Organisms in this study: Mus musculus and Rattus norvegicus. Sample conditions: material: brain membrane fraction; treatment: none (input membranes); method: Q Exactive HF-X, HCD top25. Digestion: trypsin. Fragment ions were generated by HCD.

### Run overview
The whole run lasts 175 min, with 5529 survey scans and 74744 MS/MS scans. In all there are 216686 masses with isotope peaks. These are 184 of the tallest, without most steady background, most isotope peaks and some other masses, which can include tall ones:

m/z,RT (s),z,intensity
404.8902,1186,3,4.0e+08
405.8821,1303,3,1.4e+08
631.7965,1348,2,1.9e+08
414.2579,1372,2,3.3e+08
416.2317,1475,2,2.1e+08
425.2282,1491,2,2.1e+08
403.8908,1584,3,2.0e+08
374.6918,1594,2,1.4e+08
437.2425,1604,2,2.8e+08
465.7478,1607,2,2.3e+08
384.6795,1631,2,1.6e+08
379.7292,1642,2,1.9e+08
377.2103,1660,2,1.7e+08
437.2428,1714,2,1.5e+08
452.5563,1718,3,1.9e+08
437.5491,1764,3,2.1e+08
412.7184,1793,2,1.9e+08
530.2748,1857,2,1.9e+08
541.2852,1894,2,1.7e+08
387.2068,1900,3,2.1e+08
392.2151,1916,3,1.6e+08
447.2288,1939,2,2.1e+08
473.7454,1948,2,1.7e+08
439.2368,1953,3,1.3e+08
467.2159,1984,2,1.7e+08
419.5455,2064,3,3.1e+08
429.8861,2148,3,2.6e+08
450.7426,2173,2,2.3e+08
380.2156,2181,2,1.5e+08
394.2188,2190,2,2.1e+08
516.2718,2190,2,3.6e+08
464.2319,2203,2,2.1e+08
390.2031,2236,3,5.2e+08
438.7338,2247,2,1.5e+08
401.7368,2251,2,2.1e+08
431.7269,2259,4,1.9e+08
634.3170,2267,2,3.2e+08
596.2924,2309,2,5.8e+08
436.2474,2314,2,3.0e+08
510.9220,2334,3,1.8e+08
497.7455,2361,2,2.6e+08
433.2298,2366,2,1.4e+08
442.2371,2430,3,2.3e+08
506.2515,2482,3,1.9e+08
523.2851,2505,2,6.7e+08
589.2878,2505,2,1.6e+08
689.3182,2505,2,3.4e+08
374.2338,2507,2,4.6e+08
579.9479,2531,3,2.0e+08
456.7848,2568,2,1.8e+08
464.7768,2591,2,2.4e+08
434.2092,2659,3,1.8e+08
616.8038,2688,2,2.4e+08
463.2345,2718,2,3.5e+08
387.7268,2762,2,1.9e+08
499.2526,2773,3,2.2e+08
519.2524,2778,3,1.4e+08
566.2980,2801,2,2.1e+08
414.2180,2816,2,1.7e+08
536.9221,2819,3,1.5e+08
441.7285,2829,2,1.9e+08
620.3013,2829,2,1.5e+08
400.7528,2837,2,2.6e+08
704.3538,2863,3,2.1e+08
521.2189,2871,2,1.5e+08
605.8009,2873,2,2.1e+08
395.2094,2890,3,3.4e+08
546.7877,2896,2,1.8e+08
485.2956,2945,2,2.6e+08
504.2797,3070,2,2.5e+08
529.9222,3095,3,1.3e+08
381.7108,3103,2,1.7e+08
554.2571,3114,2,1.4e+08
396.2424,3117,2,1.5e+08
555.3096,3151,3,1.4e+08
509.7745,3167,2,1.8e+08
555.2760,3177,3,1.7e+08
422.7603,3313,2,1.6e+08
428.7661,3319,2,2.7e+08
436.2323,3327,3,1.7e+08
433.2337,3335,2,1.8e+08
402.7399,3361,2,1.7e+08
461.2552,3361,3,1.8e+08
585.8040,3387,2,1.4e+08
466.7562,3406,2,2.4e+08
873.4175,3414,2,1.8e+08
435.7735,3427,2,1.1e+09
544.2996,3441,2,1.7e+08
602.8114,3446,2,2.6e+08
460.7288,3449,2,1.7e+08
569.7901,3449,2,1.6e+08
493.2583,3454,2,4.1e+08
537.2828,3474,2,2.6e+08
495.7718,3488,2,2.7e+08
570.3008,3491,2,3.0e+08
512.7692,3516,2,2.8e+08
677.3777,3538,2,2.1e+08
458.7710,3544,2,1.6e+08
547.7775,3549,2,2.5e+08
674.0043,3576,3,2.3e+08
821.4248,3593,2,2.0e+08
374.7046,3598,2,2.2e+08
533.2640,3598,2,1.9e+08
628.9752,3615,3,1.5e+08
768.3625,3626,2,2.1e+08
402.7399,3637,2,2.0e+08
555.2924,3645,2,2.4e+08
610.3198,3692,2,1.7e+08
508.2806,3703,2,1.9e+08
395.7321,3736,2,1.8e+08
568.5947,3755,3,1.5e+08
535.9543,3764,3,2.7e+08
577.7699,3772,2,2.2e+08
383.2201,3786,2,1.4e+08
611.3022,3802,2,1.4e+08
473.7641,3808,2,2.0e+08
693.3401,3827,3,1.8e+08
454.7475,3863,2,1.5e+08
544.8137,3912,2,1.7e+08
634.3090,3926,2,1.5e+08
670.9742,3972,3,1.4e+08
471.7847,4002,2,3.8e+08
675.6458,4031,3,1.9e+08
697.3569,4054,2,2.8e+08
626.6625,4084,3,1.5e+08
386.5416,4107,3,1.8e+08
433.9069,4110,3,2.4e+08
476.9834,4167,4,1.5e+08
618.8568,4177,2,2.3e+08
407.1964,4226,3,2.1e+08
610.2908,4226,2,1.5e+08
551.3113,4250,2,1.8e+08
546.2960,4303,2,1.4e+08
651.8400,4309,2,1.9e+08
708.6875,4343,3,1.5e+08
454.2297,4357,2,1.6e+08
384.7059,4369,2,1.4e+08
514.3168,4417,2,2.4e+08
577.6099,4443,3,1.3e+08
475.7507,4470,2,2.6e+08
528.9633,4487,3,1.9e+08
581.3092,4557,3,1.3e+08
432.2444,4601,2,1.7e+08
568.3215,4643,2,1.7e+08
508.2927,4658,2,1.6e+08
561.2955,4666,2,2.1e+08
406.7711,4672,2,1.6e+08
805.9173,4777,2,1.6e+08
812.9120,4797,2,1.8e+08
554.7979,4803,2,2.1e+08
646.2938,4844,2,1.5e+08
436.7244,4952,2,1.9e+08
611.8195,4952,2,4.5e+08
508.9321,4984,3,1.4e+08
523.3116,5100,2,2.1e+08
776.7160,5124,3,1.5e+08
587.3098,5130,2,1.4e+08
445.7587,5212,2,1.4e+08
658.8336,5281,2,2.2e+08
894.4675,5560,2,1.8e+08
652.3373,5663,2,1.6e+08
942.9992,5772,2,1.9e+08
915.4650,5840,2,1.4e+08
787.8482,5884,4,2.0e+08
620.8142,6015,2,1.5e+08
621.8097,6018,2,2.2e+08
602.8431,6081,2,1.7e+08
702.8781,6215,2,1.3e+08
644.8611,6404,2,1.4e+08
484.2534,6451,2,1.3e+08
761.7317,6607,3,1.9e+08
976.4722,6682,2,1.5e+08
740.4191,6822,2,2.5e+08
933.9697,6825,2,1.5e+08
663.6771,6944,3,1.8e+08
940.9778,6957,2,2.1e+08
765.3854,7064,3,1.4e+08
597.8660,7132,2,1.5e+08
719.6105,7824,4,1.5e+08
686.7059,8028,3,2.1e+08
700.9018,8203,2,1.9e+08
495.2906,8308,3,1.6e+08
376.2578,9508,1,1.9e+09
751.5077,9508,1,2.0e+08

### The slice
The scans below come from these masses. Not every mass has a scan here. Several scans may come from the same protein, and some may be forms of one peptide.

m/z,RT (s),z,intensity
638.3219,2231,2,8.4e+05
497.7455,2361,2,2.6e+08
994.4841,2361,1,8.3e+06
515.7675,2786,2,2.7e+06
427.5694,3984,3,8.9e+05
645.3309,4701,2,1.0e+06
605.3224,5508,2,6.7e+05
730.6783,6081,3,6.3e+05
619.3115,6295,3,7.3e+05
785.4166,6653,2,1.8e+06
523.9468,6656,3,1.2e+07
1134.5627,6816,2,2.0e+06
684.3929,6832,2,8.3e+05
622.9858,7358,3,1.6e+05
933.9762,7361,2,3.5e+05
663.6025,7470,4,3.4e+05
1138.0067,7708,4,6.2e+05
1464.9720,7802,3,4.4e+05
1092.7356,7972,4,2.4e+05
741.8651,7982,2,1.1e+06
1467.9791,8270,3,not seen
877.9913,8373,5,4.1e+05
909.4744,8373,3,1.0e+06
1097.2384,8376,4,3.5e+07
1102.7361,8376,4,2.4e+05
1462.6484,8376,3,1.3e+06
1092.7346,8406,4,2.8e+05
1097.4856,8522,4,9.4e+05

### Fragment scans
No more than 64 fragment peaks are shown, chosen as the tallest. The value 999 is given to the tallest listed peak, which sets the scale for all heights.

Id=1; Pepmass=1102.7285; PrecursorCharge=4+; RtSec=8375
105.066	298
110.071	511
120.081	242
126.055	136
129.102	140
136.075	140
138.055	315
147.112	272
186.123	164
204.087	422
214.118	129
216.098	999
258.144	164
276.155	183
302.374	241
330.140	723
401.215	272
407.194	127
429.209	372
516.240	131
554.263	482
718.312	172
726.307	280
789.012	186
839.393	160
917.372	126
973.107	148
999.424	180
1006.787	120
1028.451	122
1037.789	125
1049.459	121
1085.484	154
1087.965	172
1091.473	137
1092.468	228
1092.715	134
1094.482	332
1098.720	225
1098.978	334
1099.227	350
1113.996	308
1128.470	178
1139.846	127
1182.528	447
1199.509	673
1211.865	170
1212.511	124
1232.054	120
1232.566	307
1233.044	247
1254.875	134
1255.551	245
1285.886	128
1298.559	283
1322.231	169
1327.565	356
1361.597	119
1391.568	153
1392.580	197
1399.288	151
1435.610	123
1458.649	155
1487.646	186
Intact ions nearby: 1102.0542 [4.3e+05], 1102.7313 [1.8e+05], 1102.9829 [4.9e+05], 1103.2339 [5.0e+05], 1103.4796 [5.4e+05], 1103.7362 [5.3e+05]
Putative IDs:
#1 SQNVSMESEVYDTPENIVHGSGSQLFDHVAEC[Carbamidomethyl]LGDFMEK with a sodium ion in place of a proton (+21.982 Da) (unlocalised) (high)
From: Hexokinase-1 (Hk1, P17710)
Assigned peaks:
  110.071 immonium H
  120.081 immonium F
  129.102 y1-H2O
  136.075 immonium Y
  147.112 y1
  186.123 internal NV-CO
  214.118 internal NV
  216.098 b2
  258.144 y2-H2O
  276.155 y2
  330.140 b3
  401.215 a4
  407.194 y3
  429.209 b4
  516.240 b5
  554.263 y4
  718.312 y12(2+)
  726.307 y6
  839.393 y7
  999.424 y8
  1085.484 y19(2+)
  1091.473 b10
  1113.996 y20(2+)
  1128.470 y9
  1182.528 y21(2+)
  1199.509 y10
  1232.054 y22(2+)
  1232.566 y22(2+) iso1
  1298.559 y11
  1435.610 y12
  1458.649 y26(2+)

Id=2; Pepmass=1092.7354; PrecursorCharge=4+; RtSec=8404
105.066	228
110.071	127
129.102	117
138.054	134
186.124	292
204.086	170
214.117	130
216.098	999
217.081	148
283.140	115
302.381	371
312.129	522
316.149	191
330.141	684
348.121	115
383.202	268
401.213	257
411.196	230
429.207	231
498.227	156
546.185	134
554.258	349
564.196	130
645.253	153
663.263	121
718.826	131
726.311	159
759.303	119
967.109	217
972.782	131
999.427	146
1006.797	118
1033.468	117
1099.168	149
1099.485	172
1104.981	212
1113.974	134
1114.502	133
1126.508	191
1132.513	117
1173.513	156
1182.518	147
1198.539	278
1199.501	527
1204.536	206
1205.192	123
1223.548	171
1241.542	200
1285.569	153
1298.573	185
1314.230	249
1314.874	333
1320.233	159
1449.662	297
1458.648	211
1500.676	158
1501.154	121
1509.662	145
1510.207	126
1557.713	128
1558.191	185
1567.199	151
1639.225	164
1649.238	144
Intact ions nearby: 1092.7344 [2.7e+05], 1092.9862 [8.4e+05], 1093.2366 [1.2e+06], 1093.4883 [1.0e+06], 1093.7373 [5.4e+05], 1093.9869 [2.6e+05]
Putative IDs: no peptide assigned

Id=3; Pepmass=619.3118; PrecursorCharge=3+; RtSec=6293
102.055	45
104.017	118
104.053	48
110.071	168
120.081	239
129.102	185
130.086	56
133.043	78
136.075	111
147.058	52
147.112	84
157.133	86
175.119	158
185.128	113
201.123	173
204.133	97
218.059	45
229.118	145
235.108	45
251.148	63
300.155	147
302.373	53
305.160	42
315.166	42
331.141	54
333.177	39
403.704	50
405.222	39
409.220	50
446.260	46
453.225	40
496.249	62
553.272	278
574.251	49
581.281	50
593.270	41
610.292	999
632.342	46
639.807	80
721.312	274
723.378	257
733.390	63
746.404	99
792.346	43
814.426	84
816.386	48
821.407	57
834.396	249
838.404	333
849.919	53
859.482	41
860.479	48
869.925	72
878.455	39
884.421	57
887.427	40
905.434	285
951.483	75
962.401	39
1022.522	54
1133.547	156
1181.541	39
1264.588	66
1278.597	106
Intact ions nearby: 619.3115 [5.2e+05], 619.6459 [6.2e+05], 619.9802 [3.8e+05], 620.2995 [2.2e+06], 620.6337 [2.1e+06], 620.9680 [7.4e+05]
Putative IDs:
#1 GSEKGDFIALDLGGSSFR (very high)
From: Hexokinase-1 (Hk1, P17710)
Assigned peaks:
  102.055 immonium E
  120.081 immonium F
  157.133 internal IA-CO
  175.119 y1
  185.128 internal IA
  201.123 internal LD-CO
  229.118 internal LD
  235.108 internal SF
  300.155 internal ALD
  305.160 y2-NH3
  315.166 internal EKG
  409.220 y3
  453.225 b9(2+)
  496.249 y4
  553.272 y5
  574.251 b6
  593.270 y6-NH3
  610.292 y6
  721.312 b7
  723.378 y7
  816.386 b8-H2O
  834.396 b8
  838.404 y8
  887.427 b9-H2O
  905.434 b9
  951.483 y9
  1022.522 y10
  1133.547 b11

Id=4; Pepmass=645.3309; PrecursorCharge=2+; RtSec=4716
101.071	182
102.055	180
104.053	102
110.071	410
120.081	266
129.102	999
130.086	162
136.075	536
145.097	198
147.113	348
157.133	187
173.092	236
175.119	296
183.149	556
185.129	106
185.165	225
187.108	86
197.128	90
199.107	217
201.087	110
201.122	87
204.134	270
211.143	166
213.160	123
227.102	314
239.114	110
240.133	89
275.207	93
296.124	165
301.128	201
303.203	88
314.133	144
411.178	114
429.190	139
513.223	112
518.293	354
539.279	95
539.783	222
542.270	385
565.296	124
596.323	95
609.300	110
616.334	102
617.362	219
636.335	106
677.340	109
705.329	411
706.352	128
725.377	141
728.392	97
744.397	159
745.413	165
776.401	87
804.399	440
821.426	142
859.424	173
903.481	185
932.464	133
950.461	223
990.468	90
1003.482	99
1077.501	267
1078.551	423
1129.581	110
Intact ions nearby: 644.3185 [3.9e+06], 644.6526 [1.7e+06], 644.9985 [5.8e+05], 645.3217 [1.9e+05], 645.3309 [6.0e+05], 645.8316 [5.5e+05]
Putative IDs:
#1 VLSMDGAGGDVLR (high)
From: Pecanex-like protein 3 (Pcnx3, Q8VI59)
Assigned peaks:
  104.053 immonium M
  175.119 y1
  185.165 a2
  213.160 b2
  616.334 y6
  744.397 y8
  859.424 y9
  990.468 y10
  1077.501 y11

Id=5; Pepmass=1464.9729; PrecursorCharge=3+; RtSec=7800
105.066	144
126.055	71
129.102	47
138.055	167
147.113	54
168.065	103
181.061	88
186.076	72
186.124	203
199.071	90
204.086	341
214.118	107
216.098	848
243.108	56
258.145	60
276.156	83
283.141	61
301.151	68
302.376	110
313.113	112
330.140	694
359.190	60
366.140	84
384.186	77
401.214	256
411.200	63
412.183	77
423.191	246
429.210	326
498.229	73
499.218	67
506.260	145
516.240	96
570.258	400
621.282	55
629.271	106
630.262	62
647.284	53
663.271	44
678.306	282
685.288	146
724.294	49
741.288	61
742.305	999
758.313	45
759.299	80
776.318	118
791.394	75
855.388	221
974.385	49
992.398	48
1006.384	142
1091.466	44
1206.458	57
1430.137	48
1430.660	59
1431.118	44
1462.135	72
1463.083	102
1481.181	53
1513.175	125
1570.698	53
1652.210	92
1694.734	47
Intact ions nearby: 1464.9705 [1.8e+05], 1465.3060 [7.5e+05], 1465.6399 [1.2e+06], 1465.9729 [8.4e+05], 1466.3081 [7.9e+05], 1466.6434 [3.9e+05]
Putative IDs:
#1 SQNVSMESEVYDTPENIVHGSGSQLFDHVAEC[Trioxidation]LGDFM[Oxidation]EK (low)
From: Hexokinase-1 (Hk1, P17710), if the peptide is right
Assigned peaks:
  129.102 y1-H2O
  147.113 y1
  186.124 internal NV-CO
  199.071 b2-NH3
  214.118 internal NV
  216.098 b2
  243.108 internal QN
  258.145 y2-H2O
  276.156 y2
  283.141 internal NVS-H2O
  301.151 internal NVS
  313.113 b3-NH3
  330.140 b3
  359.190 y3-CH4SO
  401.214 a4
  411.200 b4-H2O
  412.183 b4-NH3
  423.191 y3
  429.210 b4
  498.229 b5-H2O
  499.218 b5-NH3
  506.260 y4-CH4SO
  516.240 b5
  570.258 y4
  621.282 y5-CH4SO
  629.271 b6-H2O
  647.284 b6
  678.306 y6-CH4SO
  685.288 y5
  724.294 y6-H2O
  742.305 y6
  758.313 b7-H2O
  759.299 b7-NH3
  776.318 b7
  791.394 y7-CH4SO
  855.388 y7
  974.385 b9-H2O
  992.398 b9
  1006.384 y8
  1091.466 b10
  1206.458 y10
  1430.137 y26-CH4SO(2+)
  1430.660 y26-CH4SO(2+) iso1
  1462.135 y26(2+)

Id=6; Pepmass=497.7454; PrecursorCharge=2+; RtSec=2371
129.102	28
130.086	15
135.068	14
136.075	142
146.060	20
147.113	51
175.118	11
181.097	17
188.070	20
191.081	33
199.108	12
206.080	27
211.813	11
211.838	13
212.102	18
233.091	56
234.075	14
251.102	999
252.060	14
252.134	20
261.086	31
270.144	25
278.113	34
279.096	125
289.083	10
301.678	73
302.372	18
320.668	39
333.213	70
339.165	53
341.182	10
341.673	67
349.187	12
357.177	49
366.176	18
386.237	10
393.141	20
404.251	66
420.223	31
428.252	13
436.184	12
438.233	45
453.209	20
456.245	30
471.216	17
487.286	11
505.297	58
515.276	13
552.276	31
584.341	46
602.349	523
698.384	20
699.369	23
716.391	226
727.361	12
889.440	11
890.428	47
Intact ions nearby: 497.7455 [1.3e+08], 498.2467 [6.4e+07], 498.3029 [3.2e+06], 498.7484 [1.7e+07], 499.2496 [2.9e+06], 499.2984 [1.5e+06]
Putative IDs:
#1 DYNPTASVK (very high)
From: Hexokinase-1 (Hk1, P17710)
Assigned peaks:
  129.102 y1-H2O
  130.086 y1-NH3
  136.075 immonium Y
  147.113 y1
  181.097 internal PT-H2O
  199.108 internal PT
  212.102 internal NP
  251.102 a2
  252.134 internal PTA-H2O
  261.086 b2-H2O
  270.144 internal PTA
  278.113 internal YN
  279.096 b2
  301.678 y6(2+)
  333.213 y3
  357.177 internal PTAS
  386.237 y4-H2O
  393.141 b3
  404.251 y4
  456.245 internal PTASV
  487.286 y5-H2O
  505.297 y5
  584.341 y6-H2O
  602.349 y6
  698.384 y7-H2O
  699.369 y7-NH3
  716.391 y7

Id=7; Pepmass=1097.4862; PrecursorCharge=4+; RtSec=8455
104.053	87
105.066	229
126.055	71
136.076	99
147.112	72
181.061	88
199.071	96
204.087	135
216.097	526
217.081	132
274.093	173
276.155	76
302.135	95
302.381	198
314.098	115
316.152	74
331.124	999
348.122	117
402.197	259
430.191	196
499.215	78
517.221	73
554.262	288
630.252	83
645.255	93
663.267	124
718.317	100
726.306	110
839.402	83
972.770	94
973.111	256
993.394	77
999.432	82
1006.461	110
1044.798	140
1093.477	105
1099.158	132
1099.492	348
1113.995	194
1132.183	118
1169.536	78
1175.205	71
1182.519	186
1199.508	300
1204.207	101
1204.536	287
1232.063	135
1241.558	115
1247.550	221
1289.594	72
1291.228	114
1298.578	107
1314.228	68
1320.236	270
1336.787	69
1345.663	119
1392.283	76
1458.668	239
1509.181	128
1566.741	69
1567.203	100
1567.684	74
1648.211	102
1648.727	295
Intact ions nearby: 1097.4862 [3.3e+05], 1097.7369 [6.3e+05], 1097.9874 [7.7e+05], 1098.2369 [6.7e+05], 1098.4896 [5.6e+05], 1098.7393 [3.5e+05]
Against scan 1, the neutral mass is about 20.97 Da lighter. Shared peaks include that scan's y8, y10, y11, y12(2+), y20(2+), y21(2+), y22(2+) and y26(2+).
Putative IDs:
#1 SQN[Deamidated]VSMESEVYDTPENIVHGSGSQLFDHVAEC[Carbamidomethyl]LGDFMEK (moderate)
#2 SQ[Deamidated]NVSMESEVYDTPENIVHGSGSQLFDHVAEC[Carbamidomethyl]LGDFMEK (very low)
These differ only in where the modification sits.
From: Hexokinase-1 (Hk1, P17710)
Assigned peaks (best match):
  104.053 immonium M
  136.076 immonium Y
  147.112 y1
  199.071 b2-NH3
  216.097 b2
  217.081 internal ES
  276.155 y2
  302.135 internal N[Deamidated]VS
  314.098 b3-NH3
  316.152 internal SEV
  331.124 b3
  348.122 internal SME
  402.197 a4
  430.191 b4
  499.215 b5-H2O
  517.221 b5
  554.262 y4
  630.252 b6-H2O
  718.317 y12(2+)
  726.306 y6
  839.402 y7
  972.770 y26(3+)
  973.111 y26(3+) iso1
  993.394 b9
  999.432 y8
  1006.461 y27(3+)
  1044.798 y28(3+)
  1099.158 y29(3+)
  1099.492 y29(3+) iso1
  1113.995 y20(2+)
  1132.183 y30(3+)
  1175.205 y31(3+)
  1182.519 y21(2+)
  1199.508 y10
  1204.207 y32(3+)
  1204.536 y32(3+) iso1
  1232.063 y22(2+)
  1298.578 y11
  1458.668 y26(2+)
  1509.181 y27(2+)
  1648.211 y29(2+)
  1648.727 y29(2+) iso1

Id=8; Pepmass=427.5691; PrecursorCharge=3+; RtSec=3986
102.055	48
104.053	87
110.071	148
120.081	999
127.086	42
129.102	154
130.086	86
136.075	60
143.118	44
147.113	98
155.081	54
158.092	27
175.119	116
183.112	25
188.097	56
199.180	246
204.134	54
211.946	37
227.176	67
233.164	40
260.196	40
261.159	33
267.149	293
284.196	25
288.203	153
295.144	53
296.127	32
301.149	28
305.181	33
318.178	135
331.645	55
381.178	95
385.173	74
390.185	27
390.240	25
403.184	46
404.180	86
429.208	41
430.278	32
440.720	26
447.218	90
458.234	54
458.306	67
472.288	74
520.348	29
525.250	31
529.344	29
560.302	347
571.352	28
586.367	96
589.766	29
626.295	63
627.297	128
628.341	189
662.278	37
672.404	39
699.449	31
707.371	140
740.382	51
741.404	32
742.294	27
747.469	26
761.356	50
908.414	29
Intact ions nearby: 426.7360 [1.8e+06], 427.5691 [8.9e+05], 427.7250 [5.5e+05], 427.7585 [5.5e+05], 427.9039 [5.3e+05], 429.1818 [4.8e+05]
Putative IDs:
#1 HQHMGAVFLLK (high)
From: Integrin alpha-3 (Itga3, Q62470)
Assigned peaks:
  104.053 immonium M
  110.071 immonium H
  120.081 immonium F
  129.102 y1-H2O
  130.086 y1-NH3
  147.113 y1
  260.196 y2
  296.127 b5(2+)
  318.178 internal AVF
  331.645 b6(2+)
  381.178 b7(2+)
  385.173 b3-H2O
  403.184 b3
  520.348 y4
  662.278 b6
  747.469 y7
  761.356 b7
  908.414 b8
Apparently also in the isolation window: GPLGVALAR, 2+, precursor 427.27. Ions: b2 155.081, y1 175.119, y4 430.278, y5 529.344, y6 586.367, y7 699.449

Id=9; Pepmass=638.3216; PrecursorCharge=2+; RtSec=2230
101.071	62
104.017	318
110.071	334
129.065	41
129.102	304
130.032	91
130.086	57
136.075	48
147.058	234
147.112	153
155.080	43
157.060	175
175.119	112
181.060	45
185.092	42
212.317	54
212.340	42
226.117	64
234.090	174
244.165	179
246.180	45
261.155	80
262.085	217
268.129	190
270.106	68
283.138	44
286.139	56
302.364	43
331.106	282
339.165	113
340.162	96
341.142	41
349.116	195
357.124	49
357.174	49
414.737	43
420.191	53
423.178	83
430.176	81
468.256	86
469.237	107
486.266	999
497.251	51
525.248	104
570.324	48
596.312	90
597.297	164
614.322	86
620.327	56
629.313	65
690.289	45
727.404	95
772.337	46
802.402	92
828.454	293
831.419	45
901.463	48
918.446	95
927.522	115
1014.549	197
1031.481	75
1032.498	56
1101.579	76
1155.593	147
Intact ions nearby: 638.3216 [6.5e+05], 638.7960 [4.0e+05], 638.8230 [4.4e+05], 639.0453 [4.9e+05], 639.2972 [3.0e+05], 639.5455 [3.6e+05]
Putative IDs:
#1 C[Carbamidomethyl]TSVTLQPGANK (very high)
From: Trafficking protein particle complex subunit 10 (Trappc10, F1MAQ4, Rattus norvegicus)
Assigned peaks:
  101.071 immonium Q
  129.065 internal GA
  129.102 y1-H2O
  130.086 y1-NH3
  147.112 y1
  155.080 internal PG
  226.117 internal QP
  234.090 a2
  261.155 y2
  262.085 b2
  283.138 internal QPG
  331.106 b3-H2O
  340.162 internal PGAN
  349.116 b3
  430.176 b4-H2O
  469.237 y5-NH3
  486.266 y5
  597.297 y6-NH3
  614.322 y6
  629.313 p-H2O(2+)
  727.404 y7
  828.454 y8
  927.522 y9
  1014.549 y10

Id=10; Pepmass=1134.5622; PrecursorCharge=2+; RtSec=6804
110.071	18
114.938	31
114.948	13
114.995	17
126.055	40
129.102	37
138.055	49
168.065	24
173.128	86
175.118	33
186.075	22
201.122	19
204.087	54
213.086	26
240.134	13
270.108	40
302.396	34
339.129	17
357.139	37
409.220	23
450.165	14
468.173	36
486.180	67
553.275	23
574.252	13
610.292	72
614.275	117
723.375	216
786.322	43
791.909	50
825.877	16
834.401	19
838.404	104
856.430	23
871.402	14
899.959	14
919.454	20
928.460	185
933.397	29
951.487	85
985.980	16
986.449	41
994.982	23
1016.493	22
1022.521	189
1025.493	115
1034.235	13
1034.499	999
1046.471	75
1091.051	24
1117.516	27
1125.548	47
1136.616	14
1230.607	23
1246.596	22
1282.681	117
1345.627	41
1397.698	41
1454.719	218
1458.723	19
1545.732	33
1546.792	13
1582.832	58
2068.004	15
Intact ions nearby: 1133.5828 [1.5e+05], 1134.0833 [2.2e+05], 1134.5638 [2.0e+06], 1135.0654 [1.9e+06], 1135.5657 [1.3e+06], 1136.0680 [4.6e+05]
Against scan 3, this peptide measures about 412.20 Da heavier. Shared peaks include scan 3's y1, y3, y5, y6, y7, y8, y9 and y10. Moved by the same mass: that scan's b6 to 986.449 (b10 here), b8 to 1246.596 (b12 here), b11 to 1545.732 (b15 here).
Putative IDs:
#1 SIPDGSEKGDFIALDLGGSSFR (very high)
From: Hexokinase-1 (Hk1, P17710)
Assigned peaks:
  173.128 a2
  175.118 y1
  201.122 b2
  213.086 internal PD
  270.108 internal PDG
  357.139 internal PDGS
  409.220 y3
  486.180 internal PDGSE
  553.275 y5
  610.292 y6
  614.275 internal PDGSEK
  723.375 y7
  791.909 y15(2+)
  838.404 y8
  856.430 y16(2+)
  871.402 b9
  899.959 y17(2+)
  919.454 y18-H2O(2+)
  928.460 y18(2+)
  951.487 y9
  985.980 y19(2+)
  986.449 b10
  1022.521 y10
  1025.493 y20-H2O(2+)
  1034.499 y20(2+)
  1091.051 y21(2+)
  1125.548 p-H2O(2+)
  1246.596 b12
  1282.681 y12
  1397.698 y13
  1454.719 y14
  1545.732 b15
  1582.832 y15
  2068.004 y20

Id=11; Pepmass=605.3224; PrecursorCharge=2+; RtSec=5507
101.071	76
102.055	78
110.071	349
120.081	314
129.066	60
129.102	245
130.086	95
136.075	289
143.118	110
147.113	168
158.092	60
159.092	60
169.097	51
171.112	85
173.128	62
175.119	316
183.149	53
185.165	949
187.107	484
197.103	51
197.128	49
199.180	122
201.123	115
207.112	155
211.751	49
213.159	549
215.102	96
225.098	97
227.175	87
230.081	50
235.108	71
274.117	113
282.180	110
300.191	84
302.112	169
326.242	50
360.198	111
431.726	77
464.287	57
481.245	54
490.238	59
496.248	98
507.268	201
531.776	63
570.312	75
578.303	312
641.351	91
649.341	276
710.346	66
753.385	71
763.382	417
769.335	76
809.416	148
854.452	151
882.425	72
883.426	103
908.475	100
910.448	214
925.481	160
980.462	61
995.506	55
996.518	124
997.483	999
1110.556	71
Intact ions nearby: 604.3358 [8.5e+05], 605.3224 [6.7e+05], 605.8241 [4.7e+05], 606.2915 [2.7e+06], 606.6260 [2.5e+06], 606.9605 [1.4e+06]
Putative IDs:
#1 VLSFNAAFGQR (very high)
From: Pecanex-like protein 3 (Pcnx3, Q8VI59) (or a close relative)
Assigned peaks:
  101.071 immonium Q
  120.081 immonium F
  158.092 y1-NH3
  173.128 internal LS-CO
  175.119 y1
  185.165 a2
  201.123 internal LS
  207.112 internal SF-CO
  213.159 b2
  235.108 internal SF
  282.180 b3-H2O
  300.191 b3
  360.198 y3
  490.238 y4-NH3
  507.268 y4
  578.303 y5
  649.341 y6
  763.382 y7
  910.448 y8
  980.462 y9-NH3
  997.483 y9

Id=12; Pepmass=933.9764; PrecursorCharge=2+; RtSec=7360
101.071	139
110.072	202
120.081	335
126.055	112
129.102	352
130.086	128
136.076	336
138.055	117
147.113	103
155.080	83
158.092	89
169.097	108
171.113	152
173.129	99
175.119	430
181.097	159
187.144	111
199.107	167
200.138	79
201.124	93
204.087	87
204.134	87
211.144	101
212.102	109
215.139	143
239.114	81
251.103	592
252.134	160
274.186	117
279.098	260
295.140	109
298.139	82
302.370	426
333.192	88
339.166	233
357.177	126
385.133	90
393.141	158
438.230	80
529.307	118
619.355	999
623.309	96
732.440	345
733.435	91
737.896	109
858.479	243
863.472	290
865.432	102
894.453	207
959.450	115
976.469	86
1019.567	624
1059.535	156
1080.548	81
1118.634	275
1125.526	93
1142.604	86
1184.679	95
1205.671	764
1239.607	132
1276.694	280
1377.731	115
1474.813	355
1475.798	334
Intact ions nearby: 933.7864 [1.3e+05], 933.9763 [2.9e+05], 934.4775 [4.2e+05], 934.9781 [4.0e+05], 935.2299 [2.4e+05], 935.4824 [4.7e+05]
Compared with scan 6, this peptide measures about 872.46 Da heavier. The peaks in common include that scan's b2 and b3. Moved by the same mass: that scan's y1 to 1019.567 (y8 here), y3 to 1205.671 (y10 here), y4 to 1276.694 (y11 here), y5 to 1377.731 (y12 here), y6 to 1474.813 (y13 here).
Putative IDs:
#1 DYNPTASVK[Formyl]MLPTFVR (high)
From: Hexokinase-1 (Hk1, P17710)
Assigned peaks:
  120.081 immonium F
  136.076 immonium Y
  158.092 y1-NH3
  171.113 internal PT-CO
  175.119 y1
  181.097 internal PT-H2O
  199.107 internal PT
  211.144 internal LP
  212.102 internal NP
  251.103 a2
  274.186 y2
  279.098 b2
  357.177 internal PTAS
  393.141 b3
  619.355 y5
  732.440 y6
  733.435 y6 iso1
  737.896 y13(2+)
  863.472 y7
  1019.567 y8
  1118.634 y9
  1205.671 y10
  1276.694 y11
  1377.731 y12
  1474.813 y13
  1475.798 y13 iso1

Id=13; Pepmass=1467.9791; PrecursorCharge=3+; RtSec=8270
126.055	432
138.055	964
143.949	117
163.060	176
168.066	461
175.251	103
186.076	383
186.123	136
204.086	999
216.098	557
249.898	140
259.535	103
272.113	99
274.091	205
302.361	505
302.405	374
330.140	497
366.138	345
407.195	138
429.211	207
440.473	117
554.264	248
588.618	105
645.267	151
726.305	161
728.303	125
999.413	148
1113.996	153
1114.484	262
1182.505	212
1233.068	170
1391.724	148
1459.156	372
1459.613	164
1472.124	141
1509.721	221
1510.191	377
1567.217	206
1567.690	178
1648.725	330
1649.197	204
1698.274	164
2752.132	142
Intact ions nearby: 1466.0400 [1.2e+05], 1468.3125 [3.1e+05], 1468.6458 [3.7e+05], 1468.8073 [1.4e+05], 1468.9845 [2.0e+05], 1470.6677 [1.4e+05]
Compared with scan 1, this peptide measures about 5.97 Da lighter. Shared peaks include scan 1's b3, b4, y3, y4, y6, y8, y20(2+) and y21(2+).
Putative IDs:
#1 SQNVSM[Oxidation]ESEVYDTPENIVHGSGSQLFDHVAEC[Carbamidomethyl]LGDFMEK (low)
From: Hexokinase-1 (Hk1, P17710), if the peptide is right
Assigned peaks:
  216.098 b2
  330.140 b3
  407.195 y3
  429.211 b4
  554.264 y4
  645.267 b6-H2O
  726.305 y6
  999.413 y8
  1113.996 y20(2+)
  1114.484 y20(2+) iso1
  1182.505 y21(2+)

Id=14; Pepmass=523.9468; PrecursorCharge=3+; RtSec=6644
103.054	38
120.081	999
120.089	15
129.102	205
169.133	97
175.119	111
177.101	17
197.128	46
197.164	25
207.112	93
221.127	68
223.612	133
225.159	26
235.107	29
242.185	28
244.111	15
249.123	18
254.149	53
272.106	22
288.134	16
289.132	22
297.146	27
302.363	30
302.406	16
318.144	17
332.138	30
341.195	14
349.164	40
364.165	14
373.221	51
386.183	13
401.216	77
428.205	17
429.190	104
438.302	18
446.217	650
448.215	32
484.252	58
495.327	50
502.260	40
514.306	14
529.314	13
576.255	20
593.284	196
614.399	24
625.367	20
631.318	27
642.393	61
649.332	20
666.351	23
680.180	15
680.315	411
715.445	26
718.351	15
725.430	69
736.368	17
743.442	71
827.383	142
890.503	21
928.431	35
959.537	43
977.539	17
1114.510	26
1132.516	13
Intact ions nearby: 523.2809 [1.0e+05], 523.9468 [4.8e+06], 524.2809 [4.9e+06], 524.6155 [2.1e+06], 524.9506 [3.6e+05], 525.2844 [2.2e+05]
Putative IDs:
#1 KLPVGFTFSFPC[Propionamide]R (high)
From: Hexokinase-1 (Hk1, P17710)
Assigned peaks:
  120.081 immonium F
  169.133 internal PV-CO
  175.119 y1
  197.128 internal PV
  207.112 internal FS-CO
  221.127 internal FT-CO
  223.612 y3(2+)
  225.159 b2-NH3
  235.107 internal FS
  242.185 b2
  244.111 internal PC[Propionamide]-CO
  249.123 internal FT
  254.149 internal PVG
  272.106 internal PC[Propionamide]
  297.146 y4(2+)
  332.138 y2-NH3
  349.164 y2
  401.216 internal PVGF
  428.205 y3-H2O
  429.190 y3-NH3
  438.302 b4
  446.217 y3
  495.327 b5
  502.260 internal PVGFT
  576.255 y4-NH3
  593.284 y4
  614.399 a6
  625.367 b6-NH3
  642.393 b6
  649.332 internal PVGFTF
  680.315 y5
  715.445 a7
  725.430 b7-H2O
  743.442 b7
  827.383 y6
  890.503 b8
  928.431 y7
  959.537 b9-H2O
  977.539 b9
  1114.510 y9-H2O
  1132.516 y9

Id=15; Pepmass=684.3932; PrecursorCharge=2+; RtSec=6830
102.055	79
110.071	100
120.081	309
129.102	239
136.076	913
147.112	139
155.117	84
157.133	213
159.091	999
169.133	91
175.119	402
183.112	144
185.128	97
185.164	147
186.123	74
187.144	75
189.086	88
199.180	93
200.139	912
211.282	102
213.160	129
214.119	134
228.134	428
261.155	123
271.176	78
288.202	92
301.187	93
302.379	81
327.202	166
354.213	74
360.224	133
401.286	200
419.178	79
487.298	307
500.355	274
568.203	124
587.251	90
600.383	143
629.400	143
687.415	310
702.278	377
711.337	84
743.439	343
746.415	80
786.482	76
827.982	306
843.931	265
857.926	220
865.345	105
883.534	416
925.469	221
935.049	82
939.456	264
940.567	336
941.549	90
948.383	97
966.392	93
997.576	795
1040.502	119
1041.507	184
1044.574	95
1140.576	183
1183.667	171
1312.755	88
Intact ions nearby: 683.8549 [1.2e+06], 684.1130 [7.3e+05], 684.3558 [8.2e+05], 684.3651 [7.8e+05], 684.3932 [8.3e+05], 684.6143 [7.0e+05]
Putative IDs:
#1 ALWGGPVSLGAIAR (very high)
From: Pecanex-like protein 3 (Pcnx3, Q8VI59)
Assigned peaks:
  157.133 a2
  159.091 immonium W
  175.119 y1
  185.128 b2
  487.298 y5
  600.383 y6
  687.415 y7
  786.482 y8
  883.534 y9
  997.576 y11
  1183.667 y12
Apparently also in the isolation window: NLVDSYMAIVNK, 2+, precursor 683.86. Ions: y1 147.112, b2 228.134, y2 261.155, b3 327.202, y3 360.224, y8 925.469, y9 1040.502

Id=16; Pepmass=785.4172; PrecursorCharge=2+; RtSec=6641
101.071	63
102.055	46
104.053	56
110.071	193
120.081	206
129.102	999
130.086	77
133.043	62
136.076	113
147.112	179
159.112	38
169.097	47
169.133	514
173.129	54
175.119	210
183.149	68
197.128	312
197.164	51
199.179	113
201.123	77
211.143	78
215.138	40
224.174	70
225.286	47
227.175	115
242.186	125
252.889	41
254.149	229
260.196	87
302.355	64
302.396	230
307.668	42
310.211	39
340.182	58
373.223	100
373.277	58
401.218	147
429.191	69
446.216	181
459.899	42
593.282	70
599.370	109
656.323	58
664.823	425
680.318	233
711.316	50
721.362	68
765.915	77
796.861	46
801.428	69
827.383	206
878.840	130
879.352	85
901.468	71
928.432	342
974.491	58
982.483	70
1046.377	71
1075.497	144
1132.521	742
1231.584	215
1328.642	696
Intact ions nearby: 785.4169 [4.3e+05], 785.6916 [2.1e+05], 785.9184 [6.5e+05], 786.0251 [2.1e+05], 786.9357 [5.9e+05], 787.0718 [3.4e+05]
The same neutral mass as scan 14, in a different charge state and at about the same time. The peaks in common include scan 14's b2, y1, y3, y4, y5, y6, y7 and y9.
Putative IDs:
#1 KLPVGFTFSFPC[Propionamide]R (moderate)
From: Hexokinase-1 (Hk1, P17710), if the peptide is right
Assigned peaks:
  120.081 immonium F
  169.133 internal PV-CO
  175.119 y1
  183.149 internal LP-CO
  197.128 internal PV
  211.143 internal LP
  224.174 b2-H2O
  242.186 b2
  254.149 internal PVG
  310.211 internal LPV
  401.218 internal PVGF
  429.191 y3-NH3
  446.216 y3
  593.282 y4
  664.823 y11(2+)
  680.318 y5
  721.362 y12(2+)
  827.383 y6
  928.432 y7
  1075.497 y8
  1132.521 y9
  1231.584 y10
  1328.642 y11

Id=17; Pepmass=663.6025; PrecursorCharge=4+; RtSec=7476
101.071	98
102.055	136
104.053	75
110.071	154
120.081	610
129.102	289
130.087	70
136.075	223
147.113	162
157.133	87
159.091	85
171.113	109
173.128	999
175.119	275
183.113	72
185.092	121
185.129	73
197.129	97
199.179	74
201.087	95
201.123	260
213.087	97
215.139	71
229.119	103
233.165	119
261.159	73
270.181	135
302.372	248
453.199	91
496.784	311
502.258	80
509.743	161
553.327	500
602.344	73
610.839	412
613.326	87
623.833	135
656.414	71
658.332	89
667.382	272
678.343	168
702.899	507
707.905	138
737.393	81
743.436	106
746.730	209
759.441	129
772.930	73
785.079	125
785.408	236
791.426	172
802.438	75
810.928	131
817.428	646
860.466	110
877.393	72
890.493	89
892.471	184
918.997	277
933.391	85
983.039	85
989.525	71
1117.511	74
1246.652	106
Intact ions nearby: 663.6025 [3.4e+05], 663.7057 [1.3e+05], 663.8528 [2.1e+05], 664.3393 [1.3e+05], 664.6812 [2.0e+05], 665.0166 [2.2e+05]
Putative IDs:
#1 SIPDGSEKGDFIALDLGGSSFRILR picked at isotope +1 (very high)
From: Hexokinase-1 (Hk1, P17710)
Assigned peaks:
  102.055 immonium E
  120.081 immonium F
  157.133 internal IA-CO
  171.113 internal LG
  173.128 a2
  175.119 y1
  183.113 b2-H2O
  185.092 internal PD-CO
  185.129 internal IA
  201.123 b2
  213.087 internal PD
  229.119 internal LD
  233.165 internal FI-CO
  261.159 internal FI
  270.181 a3
  496.784 y9(2+)
  553.327 y10(2+)
  610.839 y11(2+)
  613.326 y23(4+)
  667.382 y12(2+)
  702.899 y13(2+)
  746.730 y21(3+)
  759.441 y14(2+)
  785.079 y22(3+)
  785.408 y22(3+) iso1
  817.428 y23(3+)
  890.493 y16(2+)
  918.997 y17(2+)
  983.039 y18(2+)

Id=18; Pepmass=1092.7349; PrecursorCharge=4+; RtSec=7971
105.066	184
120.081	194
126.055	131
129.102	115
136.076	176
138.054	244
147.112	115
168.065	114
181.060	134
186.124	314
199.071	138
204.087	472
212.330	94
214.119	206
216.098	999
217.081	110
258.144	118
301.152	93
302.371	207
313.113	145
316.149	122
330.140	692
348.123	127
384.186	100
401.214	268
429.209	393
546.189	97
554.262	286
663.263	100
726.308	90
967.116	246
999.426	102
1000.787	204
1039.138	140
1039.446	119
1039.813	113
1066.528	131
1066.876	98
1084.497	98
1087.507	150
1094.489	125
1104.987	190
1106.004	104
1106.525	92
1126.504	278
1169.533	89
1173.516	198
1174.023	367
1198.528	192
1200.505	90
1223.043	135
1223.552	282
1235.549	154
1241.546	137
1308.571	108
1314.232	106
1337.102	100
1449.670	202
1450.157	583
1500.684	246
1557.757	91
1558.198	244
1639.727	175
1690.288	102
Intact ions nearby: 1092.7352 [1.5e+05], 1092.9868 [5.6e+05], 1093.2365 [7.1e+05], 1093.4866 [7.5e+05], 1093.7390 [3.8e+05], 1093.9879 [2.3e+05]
Putative IDs:
#1 SQNVSMESEVYDTPENIVHGS[Dehydrated]GSQLFDHVAEC[Carbamidomethyl]LGDFMEK (very low)
#2 SQNVSMESEVYDTPENIVHGSGS[Dehydrated]QLFDHVAEC[Carbamidomethyl]LGDFMEK (very low)
#3 SQNVSMESEVYDTPENIVHGSGSQLFD[Dehydrated]HVAEC[Carbamidomethyl]LGDFMEK (very low)
#4 SQNVSMESEVYDTPENIVHGSGSQLFDHVAE[Dehydrated]C[Carbamidomethyl]LGDFMEK (very low)
These differ only in where the modification sits.
From: Hexokinase-1 (Hk1, P17710), if the peptide is right
Assigned peaks (best match):
  120.081 immonium F
  129.102 y1-H2O
  136.076 immonium Y
  147.112 y1
  199.071 b2-NH3
  216.098 b2
  258.144 y2-H2O
  301.152 internal NVS
  313.113 b3-NH3
  316.149 internal SEV
  330.140 b3
  348.123 internal SME
  401.214 a4
  429.209 b4
  554.262 y4
  726.308 y6
  999.426 y8
  1104.987 y20(2+)
  1173.516 y21(2+)
  1174.023 y21(2+) iso1
  1223.043 y22(2+)
  1223.552 y22(2+) iso1
  1449.670 y26(2+)
  1450.157 y26(2+) iso1

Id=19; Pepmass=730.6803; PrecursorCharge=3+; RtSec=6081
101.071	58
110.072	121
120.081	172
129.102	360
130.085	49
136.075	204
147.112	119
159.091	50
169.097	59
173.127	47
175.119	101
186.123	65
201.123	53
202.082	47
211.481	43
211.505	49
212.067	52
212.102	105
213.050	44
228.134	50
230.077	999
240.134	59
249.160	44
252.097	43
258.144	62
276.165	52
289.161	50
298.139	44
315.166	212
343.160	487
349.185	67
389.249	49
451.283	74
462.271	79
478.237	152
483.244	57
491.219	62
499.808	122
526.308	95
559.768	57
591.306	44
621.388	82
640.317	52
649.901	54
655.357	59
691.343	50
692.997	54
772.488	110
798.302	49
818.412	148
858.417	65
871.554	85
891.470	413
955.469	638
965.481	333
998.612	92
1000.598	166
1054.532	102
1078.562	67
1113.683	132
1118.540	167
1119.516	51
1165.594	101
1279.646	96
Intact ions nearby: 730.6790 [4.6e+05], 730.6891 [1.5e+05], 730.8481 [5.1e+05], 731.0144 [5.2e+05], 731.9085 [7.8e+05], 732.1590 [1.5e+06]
Putative IDs:
#1 NPGADDNNLNSIFYEHLTR (very high)
From: Pecanex-like protein 3 (Pcnx3, Q8VI59)
Assigned peaks:
  110.072 immonium H
  120.081 immonium F
  136.075 immonium Y
  175.119 y1
  186.123 y3-H2O(2+)
  212.102 b2
  252.097 b3-NH3
  276.165 y2
  315.166 internal LNS
  389.249 y3
  483.244 y7(2+)
  526.308 y4
  640.317 y10(2+)
  655.357 y5
  798.302 b8
  818.412 y6
  965.481 y7
  1078.562 y8
  1165.594 y9
  1279.646 y10
Apparently also in the isolation window: YGKLEVASLLLQK, 2+, precursor 731.44. Ions: y1 147.112, b3 349.185, b4 462.271, b5 591.306, y7 772.488, y8 871.554, y9 1000.598, y10 1113.683

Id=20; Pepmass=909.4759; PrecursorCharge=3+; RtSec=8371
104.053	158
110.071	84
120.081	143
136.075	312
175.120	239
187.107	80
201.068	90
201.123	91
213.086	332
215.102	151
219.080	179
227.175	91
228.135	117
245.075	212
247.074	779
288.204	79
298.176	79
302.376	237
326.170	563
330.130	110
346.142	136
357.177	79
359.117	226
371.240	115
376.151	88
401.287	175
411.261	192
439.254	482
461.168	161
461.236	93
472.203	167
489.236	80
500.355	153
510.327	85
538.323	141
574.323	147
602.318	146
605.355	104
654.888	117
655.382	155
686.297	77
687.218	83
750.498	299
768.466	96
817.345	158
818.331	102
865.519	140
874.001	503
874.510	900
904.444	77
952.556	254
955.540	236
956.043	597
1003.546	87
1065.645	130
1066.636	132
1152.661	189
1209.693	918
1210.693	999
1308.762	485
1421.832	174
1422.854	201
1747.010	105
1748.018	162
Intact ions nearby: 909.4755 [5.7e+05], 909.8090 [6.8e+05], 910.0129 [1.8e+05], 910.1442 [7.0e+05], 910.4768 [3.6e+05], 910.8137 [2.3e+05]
Putative IDs:
#1 MDVDENLYPDLLVGSLSDHIVLLR (very high)
From: Integrin alpha-3 (Itga3, Q62470)
Assigned peaks:
  104.053 immonium M
  110.071 immonium H
  136.075 immonium Y
  175.120 y1
  187.107 internal DV-CO
  201.123 internal SL
  213.086 internal PD
  215.102 internal DV
  219.080 a2
  227.175 internal LL
  228.135 internal NL
  245.075 internal DE
  247.074 b2
  288.204 y2
  326.170 internal PDL
  330.130 internal DVD
  346.142 b3
  357.177 internal ENL
  359.117 internal DEN
  376.151 internal YPD
  401.287 y3
  439.254 internal PDLL
  461.168 b4
  472.203 internal DENL
  489.236 internal LYPD
  500.355 y4
  538.323 internal PDLLV
  605.355 y11(2+)
  654.888 y12(2+)
  655.382 y12(2+) iso1
  687.218 b6-NH3
  750.498 y6
  817.345 b7
  865.519 y7
  874.001 y16(2+)
  874.510 y16(2+) iso1
  952.556 y8
  955.540 y17(2+)
  1065.645 y9
  1066.636 y9 iso1
  1152.661 y10
  1209.693 y11
  1210.693 y11 iso1
  1308.762 y12
  1421.832 y13
  1422.854 y13 iso1
  1747.010 y16
  1748.018 y16 iso1

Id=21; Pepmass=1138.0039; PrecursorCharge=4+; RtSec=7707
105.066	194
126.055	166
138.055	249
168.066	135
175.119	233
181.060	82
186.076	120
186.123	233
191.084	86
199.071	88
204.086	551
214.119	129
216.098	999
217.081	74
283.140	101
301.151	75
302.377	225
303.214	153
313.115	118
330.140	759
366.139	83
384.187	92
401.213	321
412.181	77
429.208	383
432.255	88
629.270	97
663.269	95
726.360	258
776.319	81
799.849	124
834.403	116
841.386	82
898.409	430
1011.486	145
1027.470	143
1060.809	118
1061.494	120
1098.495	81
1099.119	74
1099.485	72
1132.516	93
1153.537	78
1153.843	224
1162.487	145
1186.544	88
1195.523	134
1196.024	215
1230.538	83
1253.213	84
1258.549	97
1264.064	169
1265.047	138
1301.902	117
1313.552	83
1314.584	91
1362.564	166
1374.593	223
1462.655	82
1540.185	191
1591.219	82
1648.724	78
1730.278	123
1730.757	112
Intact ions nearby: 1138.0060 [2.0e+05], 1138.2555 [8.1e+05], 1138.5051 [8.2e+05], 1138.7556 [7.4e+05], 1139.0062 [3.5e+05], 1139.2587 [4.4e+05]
Compared with scan 1, the neutral mass is about 141.10 Da heavier. Shared peaks include scan 1's b2, b3 and b4.
Putative IDs:
#1 SQNVSMESEVYDTPENIVHGSGSQLFDHVAEC[Trioxidation]LGDFM[Oxidation]EKR (high)
From: Hexokinase-1 (Hk1, P17710)
Assigned peaks:
  175.119 y1
  186.123 internal NV-CO
  199.071 b2-NH3
  214.119 internal NV
  216.098 b2
  217.081 internal ES
  283.140 internal NVS-H2O
  301.151 internal NVS
  303.214 y2
  313.115 b3-NH3
  330.140 b3
  401.213 a4
  412.181 b4-NH3
  429.208 b4
  432.255 y3
  629.270 b6-H2O
  726.360 y5
  776.319 b7
  799.849 y13(2+)
  834.403 y7-CH4SO
  841.386 y6
  898.409 y7
  1011.486 y8
  1060.809 y28(3+)
  1098.495 y9-CH4SO
  1099.485 y9-CH4SO iso1
  1162.487 y9
  1186.544 y31(3+)
  1195.523 y21(2+)
  1196.024 y21(2+) iso1
  1258.549 y33(3+)
  1264.064 y22(2+)
  1362.564 y11
  1540.185 y27(2+)

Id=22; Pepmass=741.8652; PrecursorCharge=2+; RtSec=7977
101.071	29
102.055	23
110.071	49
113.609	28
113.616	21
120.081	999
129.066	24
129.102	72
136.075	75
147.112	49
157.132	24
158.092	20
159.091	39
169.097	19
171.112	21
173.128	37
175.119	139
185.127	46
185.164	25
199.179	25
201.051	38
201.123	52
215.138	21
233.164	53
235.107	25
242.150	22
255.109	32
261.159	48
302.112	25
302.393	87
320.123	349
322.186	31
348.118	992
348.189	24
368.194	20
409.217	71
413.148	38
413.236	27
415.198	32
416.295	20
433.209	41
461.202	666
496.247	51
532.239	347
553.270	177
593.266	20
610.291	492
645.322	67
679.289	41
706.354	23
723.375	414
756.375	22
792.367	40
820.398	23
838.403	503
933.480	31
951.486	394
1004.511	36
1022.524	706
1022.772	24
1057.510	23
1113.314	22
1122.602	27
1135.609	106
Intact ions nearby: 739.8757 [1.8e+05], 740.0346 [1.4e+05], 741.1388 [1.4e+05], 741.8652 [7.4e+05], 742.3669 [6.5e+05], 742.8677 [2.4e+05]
Against scan 3, this peptide measures about 373.20 Da lighter. Shared peaks include that scan's y3, y4, y5, y6, y7, y8, y9 and y10. Moved by the same mass: scan 3's b6 to 201.051 (b2 here), b7 to 348.118 (b3 here), b8 to 461.202 (b4 here), b9 to 532.239 (b5 here).
Putative IDs:
#1 [Formyl]-GDFIALDLGGSSFR (high)
From: Hexokinase-1 (Hk1, P17710)
Assigned peaks:
  120.081 immonium F
  157.132 internal IA-CO
  158.092 y1-NH3
  171.112 internal LG
  175.119 y1
  185.127 internal IA
  201.051 b2
  233.164 internal FI-CO
  235.107 internal SF
  261.159 internal FI
  320.123 a3
  322.186 y2
  348.118 b3
  409.217 y3
  413.236 internal IALD
  433.209 a4
  461.202 b4
  496.247 y4
  532.239 b5
  553.270 y5
  593.266 y6-NH3
  610.291 y6
  645.322 b6
  706.354 y7-NH3
  723.375 y7
  820.398 y8-H2O
  838.403 y8
  933.480 y9-H2O
  951.486 y9
  1004.511 y10-H2O
  1022.524 y10
  1135.609 y11

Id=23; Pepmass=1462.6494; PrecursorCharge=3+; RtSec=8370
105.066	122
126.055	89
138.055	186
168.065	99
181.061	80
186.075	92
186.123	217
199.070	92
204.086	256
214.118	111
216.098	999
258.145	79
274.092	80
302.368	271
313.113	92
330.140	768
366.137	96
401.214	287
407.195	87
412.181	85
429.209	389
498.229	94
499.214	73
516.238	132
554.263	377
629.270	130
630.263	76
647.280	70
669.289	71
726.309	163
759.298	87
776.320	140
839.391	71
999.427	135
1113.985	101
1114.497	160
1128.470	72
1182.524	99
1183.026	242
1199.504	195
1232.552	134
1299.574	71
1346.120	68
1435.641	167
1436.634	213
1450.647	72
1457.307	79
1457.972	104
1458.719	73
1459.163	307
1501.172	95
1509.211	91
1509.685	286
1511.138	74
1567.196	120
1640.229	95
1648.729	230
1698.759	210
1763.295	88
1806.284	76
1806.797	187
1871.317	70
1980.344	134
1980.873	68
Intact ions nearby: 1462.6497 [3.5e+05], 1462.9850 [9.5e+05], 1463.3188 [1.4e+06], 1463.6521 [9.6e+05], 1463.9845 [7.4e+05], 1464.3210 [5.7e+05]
Compared with scan 1, the neutral mass is about 21.96 Da lighter. Shared peaks include that scan's y6, y7, y8, y9, y10, y12, y20(2+) and y21(2+).
Putative IDs:
#1 SQNVSMESEVYDTPENIVHGSGSQLFDHVAEC[Carbamidomethyl]LGDFMEK (very high)
From: Hexokinase-1 (Hk1, P17710)
Assigned peaks:
  186.123 internal NV-CO
  199.070 b2-NH3
  214.118 internal NV
  216.098 b2
  258.145 y2-H2O
  313.113 b3-NH3
  330.140 b3
  401.214 a4
  407.195 y3
  412.181 b4-NH3
  429.209 b4
  498.229 b5-H2O
  499.214 b5-NH3
  516.238 b5
  554.263 y4
  629.270 b6-H2O
  630.263 b6-H2O iso1
  647.280 b6
  669.289 y5
  726.309 y6
  759.298 b7-NH3
  776.320 b7
  839.391 y7
  999.427 y8
  1113.985 y20(2+)
  1114.497 y20(2+) iso1
  1128.470 y9
  1182.524 y21(2+)
  1183.026 y21(2+) iso1
  1199.504 y10
  1435.641 y12
  1436.634 y12 iso1

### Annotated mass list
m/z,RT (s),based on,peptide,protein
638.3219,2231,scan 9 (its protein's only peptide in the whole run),C[Carbamidomethyl]TSVTLQPGANK,Trappc10 (rests on one peptide)
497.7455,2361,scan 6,DYNPTASVK,Hk1
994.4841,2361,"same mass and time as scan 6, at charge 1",DYNPTASVK,Hk1
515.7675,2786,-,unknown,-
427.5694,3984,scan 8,HQHMGAVFLLK,Itga3
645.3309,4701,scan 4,VLSMDGAGGDVLR,Pcnx3
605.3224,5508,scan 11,VLSFNAAFGQR,Pcnx3 (or a close relative)
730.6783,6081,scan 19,NPGADDNNLNSIFYEHLTR,Pcnx3
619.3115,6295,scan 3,GSEKGDFIALDLGGSSFR,Hk1
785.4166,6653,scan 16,KLPVGFTFSFPC[Propionamide]R (uncertain),"Hk1, if the peptide is right"
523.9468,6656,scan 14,KLPVGFTFSFPC[Propionamide]R,Hk1
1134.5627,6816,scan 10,SIPDGSEKGDFIALDLGGSSFR,Hk1
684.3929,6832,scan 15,ALWGGPVSLGAIAR,Pcnx3
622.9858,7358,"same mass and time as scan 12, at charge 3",DYNPTASVK[Formyl]MLPTFVR,Hk1
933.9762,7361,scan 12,DYNPTASVK[Formyl]MLPTFVR,Hk1
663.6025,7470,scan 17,SIPDGSEKGDFIALDLGGSSFRILR picked at isotope +1,Hk1
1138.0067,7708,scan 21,SQNVSMESEVYDTPENIVHGSGSQLFDHVAEC[Trioxidation]LGDFM[Oxidation]EKR,Hk1
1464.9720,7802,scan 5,SQNVSMESEVYDTPENIVHGSGSQLFDHVAEC[Trioxidation]LGDFM[Oxidation]EK (only a guess),"Hk1, if the peptide is right"
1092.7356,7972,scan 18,SQNVSMESEVYDTPENIVHGS[Dehydrated]GSQLFDHVAEC[Carbamidomethyl]LGDFMEK (only a guess),"Hk1, if the peptide is right"
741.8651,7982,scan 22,[Formyl]-GDFIALDLGGSSFR,Hk1
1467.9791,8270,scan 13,SQNVSM[Oxidation]ESEVYDTPENIVHGSGSQLFDHVAEC[Carbamidomethyl]LGDFMEK (uncertain),"Hk1, if the peptide is right"
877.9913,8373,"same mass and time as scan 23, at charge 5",SQNVSMESEVYDTPENIVHGSGSQLFDHVAEC[Carbamidomethyl]LGDFMEK,Hk1
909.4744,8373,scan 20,MDVDENLYPDLLVGSLSDHIVLLR,Itga3
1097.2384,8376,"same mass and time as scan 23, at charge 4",SQNVSMESEVYDTPENIVHGSGSQLFDHVAEC[Carbamidomethyl]LGDFMEK,Hk1
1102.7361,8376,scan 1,"SQNVSMESEVYDTPENIVHGSGSQLFDHVAEC[Carbamidomethyl]LGDFMEK and a sodium ion in place of a proton (+21.982 Da), position not fixed by the fragments",Hk1
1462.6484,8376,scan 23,SQNVSMESEVYDTPENIVHGSGSQLFDHVAEC[Carbamidomethyl]LGDFMEK,Hk1
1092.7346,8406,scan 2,unknown,-
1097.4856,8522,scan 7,SQN[Deamidated]VSMESEVYDTPENIVHGSGSQLFDHVAEC[Carbamidomethyl]LGDFMEK (site uncertain),Hk1

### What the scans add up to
- Scans 1, 3, 6, 7, 10, 12, 14, 17, 21, 22 and 23: 9 peptides of Hexokinase-1 (Hk1, P17710). These scans cover residues 110-150, 158-197 and 203-215 of its 974 residues. Scans 5, 13, 16 and 18 may belong here too.
- Scans 4, 11, 15 and 19: 4 peptides of Pecanex-like protein 3 (Pcnx3, Q8VI59). These scans cover residues 503-515, 1332-1350, 1438-1448 and 1799-1812 of its 2028 residues. 1 of the peptides could also come from a close relative.
- Scans 8 and 20: 2 peptides of Integrin alpha-3 (Itga3, Q62470). These scans cover residues 276-286 and 439-462 of its 1053 residues.